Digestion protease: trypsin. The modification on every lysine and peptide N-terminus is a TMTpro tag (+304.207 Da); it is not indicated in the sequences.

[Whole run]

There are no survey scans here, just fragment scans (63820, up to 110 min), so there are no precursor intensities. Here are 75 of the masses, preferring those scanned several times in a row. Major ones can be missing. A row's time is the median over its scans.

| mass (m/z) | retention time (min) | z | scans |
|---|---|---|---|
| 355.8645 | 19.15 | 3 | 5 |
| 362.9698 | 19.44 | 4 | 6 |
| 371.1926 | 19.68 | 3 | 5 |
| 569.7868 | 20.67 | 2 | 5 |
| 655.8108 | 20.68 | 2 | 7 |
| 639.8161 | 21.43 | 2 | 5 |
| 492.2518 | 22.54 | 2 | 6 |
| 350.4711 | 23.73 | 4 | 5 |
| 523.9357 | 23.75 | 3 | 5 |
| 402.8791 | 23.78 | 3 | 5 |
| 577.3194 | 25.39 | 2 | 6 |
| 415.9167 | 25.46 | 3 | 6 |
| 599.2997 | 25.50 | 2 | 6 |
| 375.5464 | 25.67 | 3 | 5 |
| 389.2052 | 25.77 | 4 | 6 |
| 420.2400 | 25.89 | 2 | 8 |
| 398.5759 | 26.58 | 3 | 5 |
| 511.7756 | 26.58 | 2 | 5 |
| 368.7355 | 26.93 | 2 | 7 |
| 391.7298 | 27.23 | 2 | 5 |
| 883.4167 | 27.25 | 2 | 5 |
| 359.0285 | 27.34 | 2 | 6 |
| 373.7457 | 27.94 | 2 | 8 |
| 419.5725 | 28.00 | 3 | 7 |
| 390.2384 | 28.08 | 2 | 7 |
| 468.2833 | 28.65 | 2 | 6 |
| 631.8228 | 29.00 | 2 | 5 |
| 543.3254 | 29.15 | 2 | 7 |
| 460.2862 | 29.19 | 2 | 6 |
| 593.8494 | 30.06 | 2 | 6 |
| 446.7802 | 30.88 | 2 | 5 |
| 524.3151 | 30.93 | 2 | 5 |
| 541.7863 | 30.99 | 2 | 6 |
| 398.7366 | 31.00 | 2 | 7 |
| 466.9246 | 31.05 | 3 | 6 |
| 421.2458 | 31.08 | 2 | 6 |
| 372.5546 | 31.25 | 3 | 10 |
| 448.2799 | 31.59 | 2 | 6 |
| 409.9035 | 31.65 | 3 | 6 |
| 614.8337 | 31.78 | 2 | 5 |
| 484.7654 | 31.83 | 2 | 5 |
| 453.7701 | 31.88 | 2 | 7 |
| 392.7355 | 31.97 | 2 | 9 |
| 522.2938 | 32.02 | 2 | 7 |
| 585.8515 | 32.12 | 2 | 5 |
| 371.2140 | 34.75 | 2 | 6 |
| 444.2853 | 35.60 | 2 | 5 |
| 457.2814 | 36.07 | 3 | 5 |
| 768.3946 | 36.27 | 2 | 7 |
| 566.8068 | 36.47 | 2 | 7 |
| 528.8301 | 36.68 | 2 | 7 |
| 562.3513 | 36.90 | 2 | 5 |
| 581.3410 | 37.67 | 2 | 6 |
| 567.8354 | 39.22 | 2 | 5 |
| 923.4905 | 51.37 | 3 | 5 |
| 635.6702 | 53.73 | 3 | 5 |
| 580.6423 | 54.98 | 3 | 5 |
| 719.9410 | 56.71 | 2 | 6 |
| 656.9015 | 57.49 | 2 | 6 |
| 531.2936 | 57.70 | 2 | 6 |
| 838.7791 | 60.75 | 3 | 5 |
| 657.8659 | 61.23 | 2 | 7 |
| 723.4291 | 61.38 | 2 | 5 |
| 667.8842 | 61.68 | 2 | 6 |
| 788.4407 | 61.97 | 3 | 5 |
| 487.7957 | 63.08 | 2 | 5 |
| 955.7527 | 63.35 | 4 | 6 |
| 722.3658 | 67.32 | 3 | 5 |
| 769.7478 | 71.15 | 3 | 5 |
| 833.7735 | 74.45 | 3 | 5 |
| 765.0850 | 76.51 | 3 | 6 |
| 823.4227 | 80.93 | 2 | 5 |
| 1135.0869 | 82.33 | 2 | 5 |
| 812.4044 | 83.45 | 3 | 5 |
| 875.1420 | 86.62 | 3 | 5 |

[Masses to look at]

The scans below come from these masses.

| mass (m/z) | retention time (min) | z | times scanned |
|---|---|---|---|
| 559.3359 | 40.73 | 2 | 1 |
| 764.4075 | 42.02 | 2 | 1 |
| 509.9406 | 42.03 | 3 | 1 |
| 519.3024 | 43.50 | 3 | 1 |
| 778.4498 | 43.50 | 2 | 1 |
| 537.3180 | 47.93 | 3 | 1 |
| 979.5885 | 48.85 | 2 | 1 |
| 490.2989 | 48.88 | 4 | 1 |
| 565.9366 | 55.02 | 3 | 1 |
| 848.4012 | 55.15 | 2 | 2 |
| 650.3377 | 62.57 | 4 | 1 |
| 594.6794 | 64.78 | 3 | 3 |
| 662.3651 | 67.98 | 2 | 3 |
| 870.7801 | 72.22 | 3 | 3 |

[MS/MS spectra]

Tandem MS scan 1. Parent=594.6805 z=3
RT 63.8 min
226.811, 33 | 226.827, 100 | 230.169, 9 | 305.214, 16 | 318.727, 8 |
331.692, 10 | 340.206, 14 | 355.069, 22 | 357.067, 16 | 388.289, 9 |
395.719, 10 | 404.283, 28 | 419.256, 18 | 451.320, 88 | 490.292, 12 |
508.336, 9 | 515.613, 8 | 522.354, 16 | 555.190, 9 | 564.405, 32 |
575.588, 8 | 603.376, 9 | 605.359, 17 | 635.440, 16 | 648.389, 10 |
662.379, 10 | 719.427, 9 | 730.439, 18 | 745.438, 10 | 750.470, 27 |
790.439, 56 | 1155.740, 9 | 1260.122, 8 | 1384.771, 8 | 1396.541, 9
Assigned peaks: 451.320 (y1 +K), 564.405 (y2 +L), 635.440 (y3 +A), 750.470 (y4 +D), 404.283 (b1 +V), 605.359 (b3 +SN), 662.379 (b4 +G), 790.439 (b5 +Q), 305.214 (intact tag)
Candidates, best first:
#1 VSNGQLEDALK | 0.99

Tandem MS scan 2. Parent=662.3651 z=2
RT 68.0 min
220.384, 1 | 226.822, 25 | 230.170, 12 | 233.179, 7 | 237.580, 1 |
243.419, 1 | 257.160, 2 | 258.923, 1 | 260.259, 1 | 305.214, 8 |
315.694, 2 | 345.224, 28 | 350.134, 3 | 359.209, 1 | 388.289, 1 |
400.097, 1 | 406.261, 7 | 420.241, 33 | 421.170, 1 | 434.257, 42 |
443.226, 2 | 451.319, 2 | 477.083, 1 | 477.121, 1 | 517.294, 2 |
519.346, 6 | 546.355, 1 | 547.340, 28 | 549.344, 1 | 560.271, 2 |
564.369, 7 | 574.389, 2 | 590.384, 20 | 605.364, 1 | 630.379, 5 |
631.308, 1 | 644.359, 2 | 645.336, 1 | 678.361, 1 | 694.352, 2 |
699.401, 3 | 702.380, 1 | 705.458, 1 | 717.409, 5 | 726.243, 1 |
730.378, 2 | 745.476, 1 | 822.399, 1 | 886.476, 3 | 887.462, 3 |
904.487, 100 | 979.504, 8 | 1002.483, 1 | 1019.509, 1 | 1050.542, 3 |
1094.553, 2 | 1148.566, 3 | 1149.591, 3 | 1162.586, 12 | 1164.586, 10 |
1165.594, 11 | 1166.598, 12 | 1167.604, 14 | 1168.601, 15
Assigned peaks: 345.224 (y3 +AVR), 694.352 (y6 +SFD), 904.487 (y8 +PL), 420.241 (b1 +D), 517.294 (b2 +P), 630.379 (b3 +L), 717.409 (b4 +S), 979.504 (b6 +FD), 1050.542 (b7 +A), 257.160 (y2-NH3), 443.226 (y4-NH3), 886.476 (y8-H2O), 887.462 (y8-NH3), 699.401 (b4-H2O), 350.134 (internal-SFD), 421.170 (internal-SFDA), 560.271 (internal-PLSFD), 631.308 (internal-PLSFDA), 305.214 (intact tag)
Candidates, best first:
#1 DPLSFDAVR | 0.99

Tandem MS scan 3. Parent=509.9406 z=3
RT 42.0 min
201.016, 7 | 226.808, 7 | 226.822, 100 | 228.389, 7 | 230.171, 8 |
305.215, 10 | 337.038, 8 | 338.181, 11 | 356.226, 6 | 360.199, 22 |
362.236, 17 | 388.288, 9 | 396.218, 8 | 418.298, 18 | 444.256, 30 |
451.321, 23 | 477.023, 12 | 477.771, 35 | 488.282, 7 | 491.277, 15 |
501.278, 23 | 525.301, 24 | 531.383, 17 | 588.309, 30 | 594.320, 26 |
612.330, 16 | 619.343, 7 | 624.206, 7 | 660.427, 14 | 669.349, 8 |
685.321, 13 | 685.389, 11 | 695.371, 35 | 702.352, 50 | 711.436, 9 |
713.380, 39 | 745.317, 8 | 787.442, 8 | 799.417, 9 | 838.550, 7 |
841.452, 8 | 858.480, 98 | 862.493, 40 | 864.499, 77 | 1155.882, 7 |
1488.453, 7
Assigned peaks: 444.256 (y4), 501.278 (y5 +G), 588.309 (y6 +S), 702.352 (y7 +N), 362.236 (b1 +G), 525.301 (b2 +Y), 612.330 (b3 +S), 713.380 (b4 +T), 685.321 (y7-NH3), 594.320 (b3-H2O), 695.371 (b4-H2O), 305.215 (intact tag)
Candidates, best first:
#1 GYSTLNSGPATR | 0.99

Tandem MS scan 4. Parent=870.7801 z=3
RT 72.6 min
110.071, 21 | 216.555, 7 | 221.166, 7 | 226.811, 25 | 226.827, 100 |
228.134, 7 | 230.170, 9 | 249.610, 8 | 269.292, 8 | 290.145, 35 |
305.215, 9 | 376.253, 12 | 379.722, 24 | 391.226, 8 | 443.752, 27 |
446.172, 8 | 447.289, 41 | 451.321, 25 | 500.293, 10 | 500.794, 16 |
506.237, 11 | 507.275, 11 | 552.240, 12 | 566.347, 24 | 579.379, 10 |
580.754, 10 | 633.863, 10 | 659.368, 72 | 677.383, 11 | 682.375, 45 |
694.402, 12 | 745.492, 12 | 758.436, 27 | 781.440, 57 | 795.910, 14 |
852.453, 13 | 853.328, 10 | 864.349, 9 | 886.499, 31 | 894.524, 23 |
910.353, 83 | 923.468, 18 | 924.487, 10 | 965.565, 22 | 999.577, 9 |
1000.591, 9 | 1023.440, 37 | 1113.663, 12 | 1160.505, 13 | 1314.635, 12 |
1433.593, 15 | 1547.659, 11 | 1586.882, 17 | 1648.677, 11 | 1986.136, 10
Assigned peaks: 451.321 (y1 +K), 566.347 (y2 +S(fo)), 694.402 (y3 +Q), 923.468 (y5 +ND), 376.253 (b1 +A), 447.289 (b2 +A), 659.368 (b4 +PD), 758.436 (b5 +V), 886.499 (b6 +Q), 999.577 (b7 +L), 677.383 (y3-NH3), 305.215 (intact tag)
Candidates, best first:
#1 AAPDVQLLMNDSQNDQS(fo)K | 0.90

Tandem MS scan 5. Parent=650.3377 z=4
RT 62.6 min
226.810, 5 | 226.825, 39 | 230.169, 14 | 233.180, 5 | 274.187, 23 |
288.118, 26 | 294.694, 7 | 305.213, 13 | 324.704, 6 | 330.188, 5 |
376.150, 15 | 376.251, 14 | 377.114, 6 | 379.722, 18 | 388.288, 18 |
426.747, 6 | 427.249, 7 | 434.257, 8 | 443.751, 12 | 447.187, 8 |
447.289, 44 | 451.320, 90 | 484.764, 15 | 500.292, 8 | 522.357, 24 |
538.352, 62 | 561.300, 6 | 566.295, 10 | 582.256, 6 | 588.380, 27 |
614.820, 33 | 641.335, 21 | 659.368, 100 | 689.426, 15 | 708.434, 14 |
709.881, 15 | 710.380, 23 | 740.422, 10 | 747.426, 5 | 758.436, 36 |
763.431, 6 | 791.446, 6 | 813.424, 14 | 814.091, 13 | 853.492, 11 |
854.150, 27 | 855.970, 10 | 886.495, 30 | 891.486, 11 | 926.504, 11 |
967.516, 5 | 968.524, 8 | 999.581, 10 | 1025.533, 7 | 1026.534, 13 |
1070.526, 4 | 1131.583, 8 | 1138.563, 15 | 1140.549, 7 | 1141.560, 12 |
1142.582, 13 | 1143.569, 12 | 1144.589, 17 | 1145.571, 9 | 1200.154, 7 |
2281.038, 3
Compared with scan 4, the neutral mass is about 12.00 Da lighter. The peaks in common include scan 4's b1, b2, b4, b5, b6, b7 and y1.
Assigned peaks: 451.320 (y1 +K), 538.352 (y2 +S), 376.251 (b1 +A), 447.289 (b2 +A), 659.368 (b4 +PD), 758.436 (b5 +V), 886.495 (b6 +Q), 999.581 (b7 +L), 324.704 (y3-H2O++), 763.431 (y4-H2O), 740.422 (b5-H2O), 377.114 (internal-M(ox)ND), 305.213 (intact tag)
Candidates, best first:
#1 AAPDVQLLM(ox)NDSQNDQSK | 0.90

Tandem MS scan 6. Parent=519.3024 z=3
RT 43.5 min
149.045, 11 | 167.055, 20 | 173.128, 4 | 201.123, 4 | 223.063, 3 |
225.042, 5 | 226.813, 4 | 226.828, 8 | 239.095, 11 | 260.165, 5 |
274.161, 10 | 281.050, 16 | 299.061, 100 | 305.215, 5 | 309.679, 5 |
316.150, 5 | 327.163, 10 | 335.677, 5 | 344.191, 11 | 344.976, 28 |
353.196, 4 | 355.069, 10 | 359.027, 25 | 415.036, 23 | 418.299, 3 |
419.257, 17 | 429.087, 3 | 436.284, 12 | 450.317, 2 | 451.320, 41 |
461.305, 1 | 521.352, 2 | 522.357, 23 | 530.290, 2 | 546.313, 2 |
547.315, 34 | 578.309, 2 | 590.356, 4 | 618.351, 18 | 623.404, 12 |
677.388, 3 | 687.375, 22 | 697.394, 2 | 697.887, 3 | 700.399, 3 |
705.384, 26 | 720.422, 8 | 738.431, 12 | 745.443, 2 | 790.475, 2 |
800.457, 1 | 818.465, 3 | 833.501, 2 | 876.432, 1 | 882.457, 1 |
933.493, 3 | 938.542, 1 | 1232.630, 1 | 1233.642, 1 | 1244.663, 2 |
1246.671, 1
Assigned peaks: 451.320 (y1 +K), 522.357 (y2 +A), 623.404 (y3 +T), 738.431 (y4 +D), 938.542 (y6 +SL), 419.257 (b1 +N), 547.315 (b2 +Q), 618.351 (b3 +A), 705.384 (b4 +S), 818.465 (b5 +L), 933.493 (b6 +D), 720.422 (y4-H2O), 833.501 (y5-H2O), 530.290 (b2-NH3), 687.375 (b4-H2O), 800.457 (b5-H2O), 590.356 (a3), 677.388 (a4), 790.475 (a5), 316.150 (internal-SLD), 305.215 (intact tag)
Candidates, best first:
#1 NQASLDTAK | 0.99

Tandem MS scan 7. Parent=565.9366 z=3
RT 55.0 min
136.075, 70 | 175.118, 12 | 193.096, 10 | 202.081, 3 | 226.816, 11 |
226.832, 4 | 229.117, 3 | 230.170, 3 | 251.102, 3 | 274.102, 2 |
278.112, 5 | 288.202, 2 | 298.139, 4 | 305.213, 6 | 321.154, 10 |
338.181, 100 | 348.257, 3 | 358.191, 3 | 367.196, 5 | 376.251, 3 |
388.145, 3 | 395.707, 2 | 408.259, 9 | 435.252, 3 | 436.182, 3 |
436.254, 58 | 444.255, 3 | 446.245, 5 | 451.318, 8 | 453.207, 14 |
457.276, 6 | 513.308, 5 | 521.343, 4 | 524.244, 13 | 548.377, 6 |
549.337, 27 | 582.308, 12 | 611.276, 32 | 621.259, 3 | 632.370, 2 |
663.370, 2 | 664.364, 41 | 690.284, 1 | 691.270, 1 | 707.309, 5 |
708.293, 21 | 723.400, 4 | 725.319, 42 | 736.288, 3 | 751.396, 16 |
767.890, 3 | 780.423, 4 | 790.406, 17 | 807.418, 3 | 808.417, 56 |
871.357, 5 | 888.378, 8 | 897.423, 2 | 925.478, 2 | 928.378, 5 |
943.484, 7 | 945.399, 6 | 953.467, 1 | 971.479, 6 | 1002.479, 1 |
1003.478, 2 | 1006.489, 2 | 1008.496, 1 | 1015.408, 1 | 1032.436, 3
Assigned peaks: 175.118 (y1 +R), 338.181 (y2 +Y), 453.207 (y3 +D), 524.244 (y4 +A), 611.276 (y5 +S), 725.319 (y6 +N), 888.378 (y7 +Y), 945.399 (y8 +G), 1032.436 (y9 +S), 436.254 (b1 +M), 549.337 (b2 +L), 664.364 (b3 +D), 751.396 (b4 +S), 808.417 (b5 +G), 971.479 (b6 +Y), 321.154 (y2-NH3), 436.182 (y3-NH3), 707.309 (y6-H2O), 708.293 (y6-NH3), 871.357 (y7-NH3), 928.378 (y8-NH3), 1015.408 (y9-NH3), 790.406 (b5-H2O), 953.467 (b6-H2O), 408.259 (a1), 521.343 (a2), 723.400 (a4), 780.423 (a5), 943.484 (a6), 202.081 (internal-NS), 229.117 (internal-LD), 274.102 (internal-SAD), 278.112 (internal-YN), 388.145 (internal-NSAD), 136.075 (immonium Y), 305.213 (intact tag)
Candidates, best first:
#1 MLDSGYNSADYR | 0.99

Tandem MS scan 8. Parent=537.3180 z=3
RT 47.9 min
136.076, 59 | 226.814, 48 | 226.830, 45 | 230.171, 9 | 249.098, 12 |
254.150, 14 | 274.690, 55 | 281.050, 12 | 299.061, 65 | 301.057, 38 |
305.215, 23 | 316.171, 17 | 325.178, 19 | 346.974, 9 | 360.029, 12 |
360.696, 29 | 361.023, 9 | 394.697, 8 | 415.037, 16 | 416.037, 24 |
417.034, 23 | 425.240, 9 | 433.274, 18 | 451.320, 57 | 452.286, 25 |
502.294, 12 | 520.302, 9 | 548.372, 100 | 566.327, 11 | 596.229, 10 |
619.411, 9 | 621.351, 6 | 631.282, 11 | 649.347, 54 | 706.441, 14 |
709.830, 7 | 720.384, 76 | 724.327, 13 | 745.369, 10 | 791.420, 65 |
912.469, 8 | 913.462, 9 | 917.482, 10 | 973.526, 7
Assigned peaks: 451.320 (y1 +K), 548.372 (y2 +P), 274.690 (y2++), 619.411 (y3 +A), 706.441 (y4 +S), 433.274 (b1 +Q), 520.302 (b2 +S), 649.347 (b3 +E), 720.384 (b4 +A), 791.420 (b5 +A), 502.294 (b2-H2O), 973.526 (b7-H2O), 621.351 (a3), 305.215 (intact tag)
Candidates, best first:
#1 QSEAALSAPK | 0.99

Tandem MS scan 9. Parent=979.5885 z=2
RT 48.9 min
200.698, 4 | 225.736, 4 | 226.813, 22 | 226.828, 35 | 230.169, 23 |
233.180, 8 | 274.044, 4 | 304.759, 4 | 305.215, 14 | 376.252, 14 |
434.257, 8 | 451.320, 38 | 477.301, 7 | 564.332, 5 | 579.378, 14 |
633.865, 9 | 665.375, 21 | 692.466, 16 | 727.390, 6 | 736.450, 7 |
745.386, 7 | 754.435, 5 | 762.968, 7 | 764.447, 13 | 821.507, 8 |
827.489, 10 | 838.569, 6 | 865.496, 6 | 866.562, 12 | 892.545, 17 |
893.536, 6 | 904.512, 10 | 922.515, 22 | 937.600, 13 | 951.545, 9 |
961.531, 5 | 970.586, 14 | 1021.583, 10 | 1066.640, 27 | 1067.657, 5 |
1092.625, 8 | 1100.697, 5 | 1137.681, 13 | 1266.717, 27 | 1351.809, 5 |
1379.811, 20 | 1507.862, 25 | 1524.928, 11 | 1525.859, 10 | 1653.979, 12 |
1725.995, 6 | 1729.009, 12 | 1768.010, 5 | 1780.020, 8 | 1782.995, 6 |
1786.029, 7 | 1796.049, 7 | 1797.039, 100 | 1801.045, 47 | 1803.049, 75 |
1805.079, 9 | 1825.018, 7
Assigned peaks: 451.320 (y1 +K), 579.378 (y2 +Q), 692.466 (y3 +L), 821.507 (y4 +E), 892.545 (y5 +A), 1021.583 (y6 +E), 1092.625 (y7 +A), 1524.928 (y8 +K), 762.968 (y8++), 434.257 (b1 +E), 866.562 (b2 +K), 937.600 (b3 +A), 1066.640 (b4 +E), 1137.681 (b5 +A), 1266.717 (b6 +E), 633.865 (b6++), 1379.811 (b7 +L), 1507.862 (b8 +Q), 754.435 (b8++), 838.569 (a2), 1351.809 (a7), 970.586 (prec-H2O++), 305.215 (intact tag)
Candidates, best first:
#1 EKAEAELQK | 0.99

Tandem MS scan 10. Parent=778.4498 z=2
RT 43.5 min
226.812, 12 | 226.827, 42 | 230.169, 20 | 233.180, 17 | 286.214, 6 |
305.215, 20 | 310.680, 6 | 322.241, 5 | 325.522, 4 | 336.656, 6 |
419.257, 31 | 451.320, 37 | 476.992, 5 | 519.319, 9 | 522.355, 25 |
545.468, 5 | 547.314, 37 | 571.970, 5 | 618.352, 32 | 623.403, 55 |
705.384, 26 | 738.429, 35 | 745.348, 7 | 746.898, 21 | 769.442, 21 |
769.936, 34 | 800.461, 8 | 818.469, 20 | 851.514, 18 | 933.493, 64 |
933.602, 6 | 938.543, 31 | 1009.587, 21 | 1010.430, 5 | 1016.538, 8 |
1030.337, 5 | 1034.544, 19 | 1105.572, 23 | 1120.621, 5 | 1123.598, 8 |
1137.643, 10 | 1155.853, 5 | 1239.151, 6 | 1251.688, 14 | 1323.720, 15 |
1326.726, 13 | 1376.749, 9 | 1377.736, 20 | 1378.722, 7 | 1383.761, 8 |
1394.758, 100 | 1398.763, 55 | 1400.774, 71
The same neutral mass as scan 6, in a different charge state and at about the same time. The peaks in common include that scan's b4, b5, b6, y1, y2, y3, y4 and y6.
Assigned peaks: 451.320 (y1 +K), 522.355 (y2 +A), 623.403 (y3 +T), 738.429 (y4 +D), 851.514 (y5 +L), 938.543 (y6 +S), 1009.587 (y7 +A), 1137.643 (y8 +Q), 419.257 (b1 +N), 547.314 (b2 +Q), 618.352 (b3 +A), 705.384 (b4 +S), 818.469 (b5 +L), 933.493 (b6 +D), 1034.544 (b7 +T), 1105.572 (b8 +A), 1120.621 (y8-NH3), 800.461 (b5-H2O), 1016.538 (b7-H2O), 519.319 (a2), 769.442 (prec-H2O++), 769.936 (prec-NH3++), 305.215 (intact tag)
Candidates, best first:
#1 NQASLDTAK | 0.99

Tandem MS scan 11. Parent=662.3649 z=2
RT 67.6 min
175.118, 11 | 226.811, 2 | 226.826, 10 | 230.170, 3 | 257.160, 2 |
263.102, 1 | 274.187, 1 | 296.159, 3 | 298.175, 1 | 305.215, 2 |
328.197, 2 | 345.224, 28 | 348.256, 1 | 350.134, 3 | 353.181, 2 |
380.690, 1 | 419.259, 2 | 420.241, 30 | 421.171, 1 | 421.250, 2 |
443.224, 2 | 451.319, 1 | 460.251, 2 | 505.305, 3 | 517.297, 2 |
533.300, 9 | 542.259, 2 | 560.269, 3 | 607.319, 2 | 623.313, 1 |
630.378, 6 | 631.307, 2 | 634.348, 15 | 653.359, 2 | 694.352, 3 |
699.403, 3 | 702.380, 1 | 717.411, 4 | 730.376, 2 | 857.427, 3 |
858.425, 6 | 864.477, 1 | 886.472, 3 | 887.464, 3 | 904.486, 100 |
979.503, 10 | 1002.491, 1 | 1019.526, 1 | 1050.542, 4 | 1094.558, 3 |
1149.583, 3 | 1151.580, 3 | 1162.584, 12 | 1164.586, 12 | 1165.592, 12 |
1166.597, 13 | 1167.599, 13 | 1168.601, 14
Same precursor as scan 2 and at about the same time. Recurring here: scan 2's b2, b3, b4, b6, b7, y3, y6 and y8.
Assigned peaks: 175.118 (y1 +R), 274.187 (y2 +V), 345.224 (y3 +A), 460.251 (y4 +D), 607.319 (y5 +F), 694.352 (y6 +S), 904.486 (y8 +PL), 420.241 (b1 +D), 517.297 (b2 +P), 630.378 (b3 +L), 717.411 (b4 +S), 864.477 (b5 +F), 979.503 (b6 +D), 1050.542 (b7 +A), 257.160 (y2-NH3), 328.197 (y3-NH3), 443.224 (y4-NH3), 886.472 (y8-H2O), 887.464 (y8-NH3), 699.403 (b4-H2O), 653.359 (prec-H2O++), 263.102 (internal-FD), 298.175 (internal-PLS), 350.134 (internal-SFD), 421.171 (internal-SFDA), 560.269 (internal-PLSFD), 631.307 (internal-PLSFDA), 305.215 (intact tag)
Candidates, best first:
#1 DPLSFDAVR | 0.99

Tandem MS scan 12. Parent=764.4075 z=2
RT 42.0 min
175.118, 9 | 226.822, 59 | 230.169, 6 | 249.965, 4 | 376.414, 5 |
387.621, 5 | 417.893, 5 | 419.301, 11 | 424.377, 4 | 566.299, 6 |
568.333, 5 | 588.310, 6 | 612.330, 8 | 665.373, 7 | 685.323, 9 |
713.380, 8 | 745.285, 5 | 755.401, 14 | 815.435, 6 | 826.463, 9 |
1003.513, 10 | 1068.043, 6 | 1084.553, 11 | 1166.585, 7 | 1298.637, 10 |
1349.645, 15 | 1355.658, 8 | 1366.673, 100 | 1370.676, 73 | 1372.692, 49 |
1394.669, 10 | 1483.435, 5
The same neutral mass as scan 3, in a different charge state and at about the same time. The peaks in common include that scan's b3, b4 and y6.
Assigned peaks: 175.118 (y1 +R), 588.310 (y6), 815.435 (y8 +LN), 1003.513 (y10 +ST), 1166.585 (y11 +Y), 612.330 (b3 +GYS), 713.380 (b4 +T), 826.463 (b5 +L), 1084.553 (b8 +NSG), 685.323 (y7-NH3), 755.401 (prec-H2O++)
Candidates, best first:
#1 GYSTLNSGPATR | 0.99

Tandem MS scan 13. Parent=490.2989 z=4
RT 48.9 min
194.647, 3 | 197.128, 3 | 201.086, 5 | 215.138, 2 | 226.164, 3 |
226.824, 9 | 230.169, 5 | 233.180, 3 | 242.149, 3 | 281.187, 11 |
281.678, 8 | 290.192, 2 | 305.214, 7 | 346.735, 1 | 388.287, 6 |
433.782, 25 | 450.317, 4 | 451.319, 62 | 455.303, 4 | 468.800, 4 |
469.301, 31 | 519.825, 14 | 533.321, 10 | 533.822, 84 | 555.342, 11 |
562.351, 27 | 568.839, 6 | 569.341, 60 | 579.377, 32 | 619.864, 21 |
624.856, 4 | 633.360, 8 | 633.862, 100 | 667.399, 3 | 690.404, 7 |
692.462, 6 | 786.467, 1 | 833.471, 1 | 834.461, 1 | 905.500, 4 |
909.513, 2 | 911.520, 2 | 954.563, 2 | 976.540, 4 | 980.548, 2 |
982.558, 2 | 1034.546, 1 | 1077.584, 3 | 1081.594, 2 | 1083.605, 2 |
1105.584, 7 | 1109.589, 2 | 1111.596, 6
Same neutral mass as scan 9, at another charge and at about the same time. Shared peaks include scan 9's b6++, y1, y2 and y3.
Assigned peaks: 451.319 (y1 +K), 226.164 (y1++), 579.377 (y2 +Q), 290.192 (y2++), 692.462 (y3 +L), 346.735 (y3++), 433.782 (b2++ +EK), 469.301 (b3++ +A), 533.822 (b4++ +E), 569.341 (b5++ +A), 633.862 (b6++ +E), 690.404 (b7++ +L), 562.351 (y2-NH3), 281.678 (y2-NH3++), 624.856 (b6-H2O++), 201.086 (internal-AE), 242.149 (internal-LQ), 305.214 (intact tag)
Candidates, best first:
#1 EKAEAELQK | 0.99

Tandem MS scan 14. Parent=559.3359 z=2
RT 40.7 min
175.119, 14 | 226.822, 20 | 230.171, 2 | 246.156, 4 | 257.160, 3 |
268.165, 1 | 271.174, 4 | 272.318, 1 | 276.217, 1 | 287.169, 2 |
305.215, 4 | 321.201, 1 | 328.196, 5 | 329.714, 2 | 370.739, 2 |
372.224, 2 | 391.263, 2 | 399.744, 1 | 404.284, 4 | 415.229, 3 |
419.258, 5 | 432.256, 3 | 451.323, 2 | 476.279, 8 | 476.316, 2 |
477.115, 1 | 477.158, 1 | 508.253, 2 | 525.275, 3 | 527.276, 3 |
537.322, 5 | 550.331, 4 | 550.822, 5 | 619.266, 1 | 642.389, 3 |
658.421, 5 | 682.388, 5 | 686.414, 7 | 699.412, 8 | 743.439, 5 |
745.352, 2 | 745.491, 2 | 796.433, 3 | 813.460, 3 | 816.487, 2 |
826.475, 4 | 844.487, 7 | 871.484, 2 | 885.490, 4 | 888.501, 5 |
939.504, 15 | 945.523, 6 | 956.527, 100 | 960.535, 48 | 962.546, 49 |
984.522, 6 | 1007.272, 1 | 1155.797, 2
Assigned peaks: 175.119 (y1 +R), 432.256 (y4 +GTV), 642.389 (y6 +PI), 699.412 (y7 +G), 419.258 (b1 +N), 476.279 (b2 +G), 686.414 (b4 +PI), 743.439 (b5 +G), 844.487 (b6 +T), 257.160 (y2-NH3), 415.229 (y4-NH3), 682.388 (y7-NH3), 826.475 (b6-H2O), 391.263 (a1), 658.421 (a4), 816.487 (a6), 550.331 (prec-H2O++), 550.822 (prec-NH3++), 268.165 (internal-GPI), 305.215 (intact tag)
Candidates, best first:
#1 NGPIGTVR | 0.99

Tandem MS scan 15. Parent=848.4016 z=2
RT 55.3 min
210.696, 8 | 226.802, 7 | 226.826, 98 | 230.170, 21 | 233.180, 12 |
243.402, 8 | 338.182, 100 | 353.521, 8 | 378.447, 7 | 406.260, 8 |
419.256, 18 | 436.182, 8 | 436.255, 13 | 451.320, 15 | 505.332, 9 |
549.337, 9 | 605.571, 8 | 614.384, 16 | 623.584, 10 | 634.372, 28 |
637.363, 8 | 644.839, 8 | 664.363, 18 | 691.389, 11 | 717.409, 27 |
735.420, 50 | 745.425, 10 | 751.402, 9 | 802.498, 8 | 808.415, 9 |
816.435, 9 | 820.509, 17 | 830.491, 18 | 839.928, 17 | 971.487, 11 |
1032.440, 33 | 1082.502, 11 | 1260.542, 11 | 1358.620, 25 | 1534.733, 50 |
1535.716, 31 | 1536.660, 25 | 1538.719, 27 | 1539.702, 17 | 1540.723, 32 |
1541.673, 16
The same neutral mass as scan 7, in a different charge state and at about the same time. Shared peaks include that scan's b1, b2, b3, b4, b5, b6, y2 and y9.
Assigned peaks: 338.182 (y2 +YR), 1032.440 (y9), 1260.542 (y11 +LD), 436.255 (b1 +M), 549.337 (b2 +L), 664.363 (b3 +D), 751.402 (b4 +S), 808.415 (b5 +G), 971.487 (b6 +Y), 1358.620 (b10), 436.182 (y3-NH3)
Candidates, best first:
#1 MLDSGYNSADYR | 0.99

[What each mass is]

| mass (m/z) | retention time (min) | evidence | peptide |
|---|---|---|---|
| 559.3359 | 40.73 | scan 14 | NGPIGTVR |
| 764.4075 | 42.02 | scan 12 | GYSTLNSGPATR |
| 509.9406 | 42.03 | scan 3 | GYSTLNSGPATR |
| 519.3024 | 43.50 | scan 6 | NQASLDTAK |
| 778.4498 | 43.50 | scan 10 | NQASLDTAK |
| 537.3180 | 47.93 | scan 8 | QSEAALSAPK |
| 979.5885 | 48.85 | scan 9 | EKAEAELQK |
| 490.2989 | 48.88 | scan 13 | EKAEAELQK |
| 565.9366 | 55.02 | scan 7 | MLDSGYNSADYR |
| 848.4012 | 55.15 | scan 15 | MLDSGYNSADYR |
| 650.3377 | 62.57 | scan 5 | AAPDVQLLM(ox)NDSQNDQSK |
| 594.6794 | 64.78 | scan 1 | VSNGQLEDALK |
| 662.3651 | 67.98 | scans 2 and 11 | DPLSFDAVR |
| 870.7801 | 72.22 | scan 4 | AAPDVQLLMNDSQNDQS(fo)K |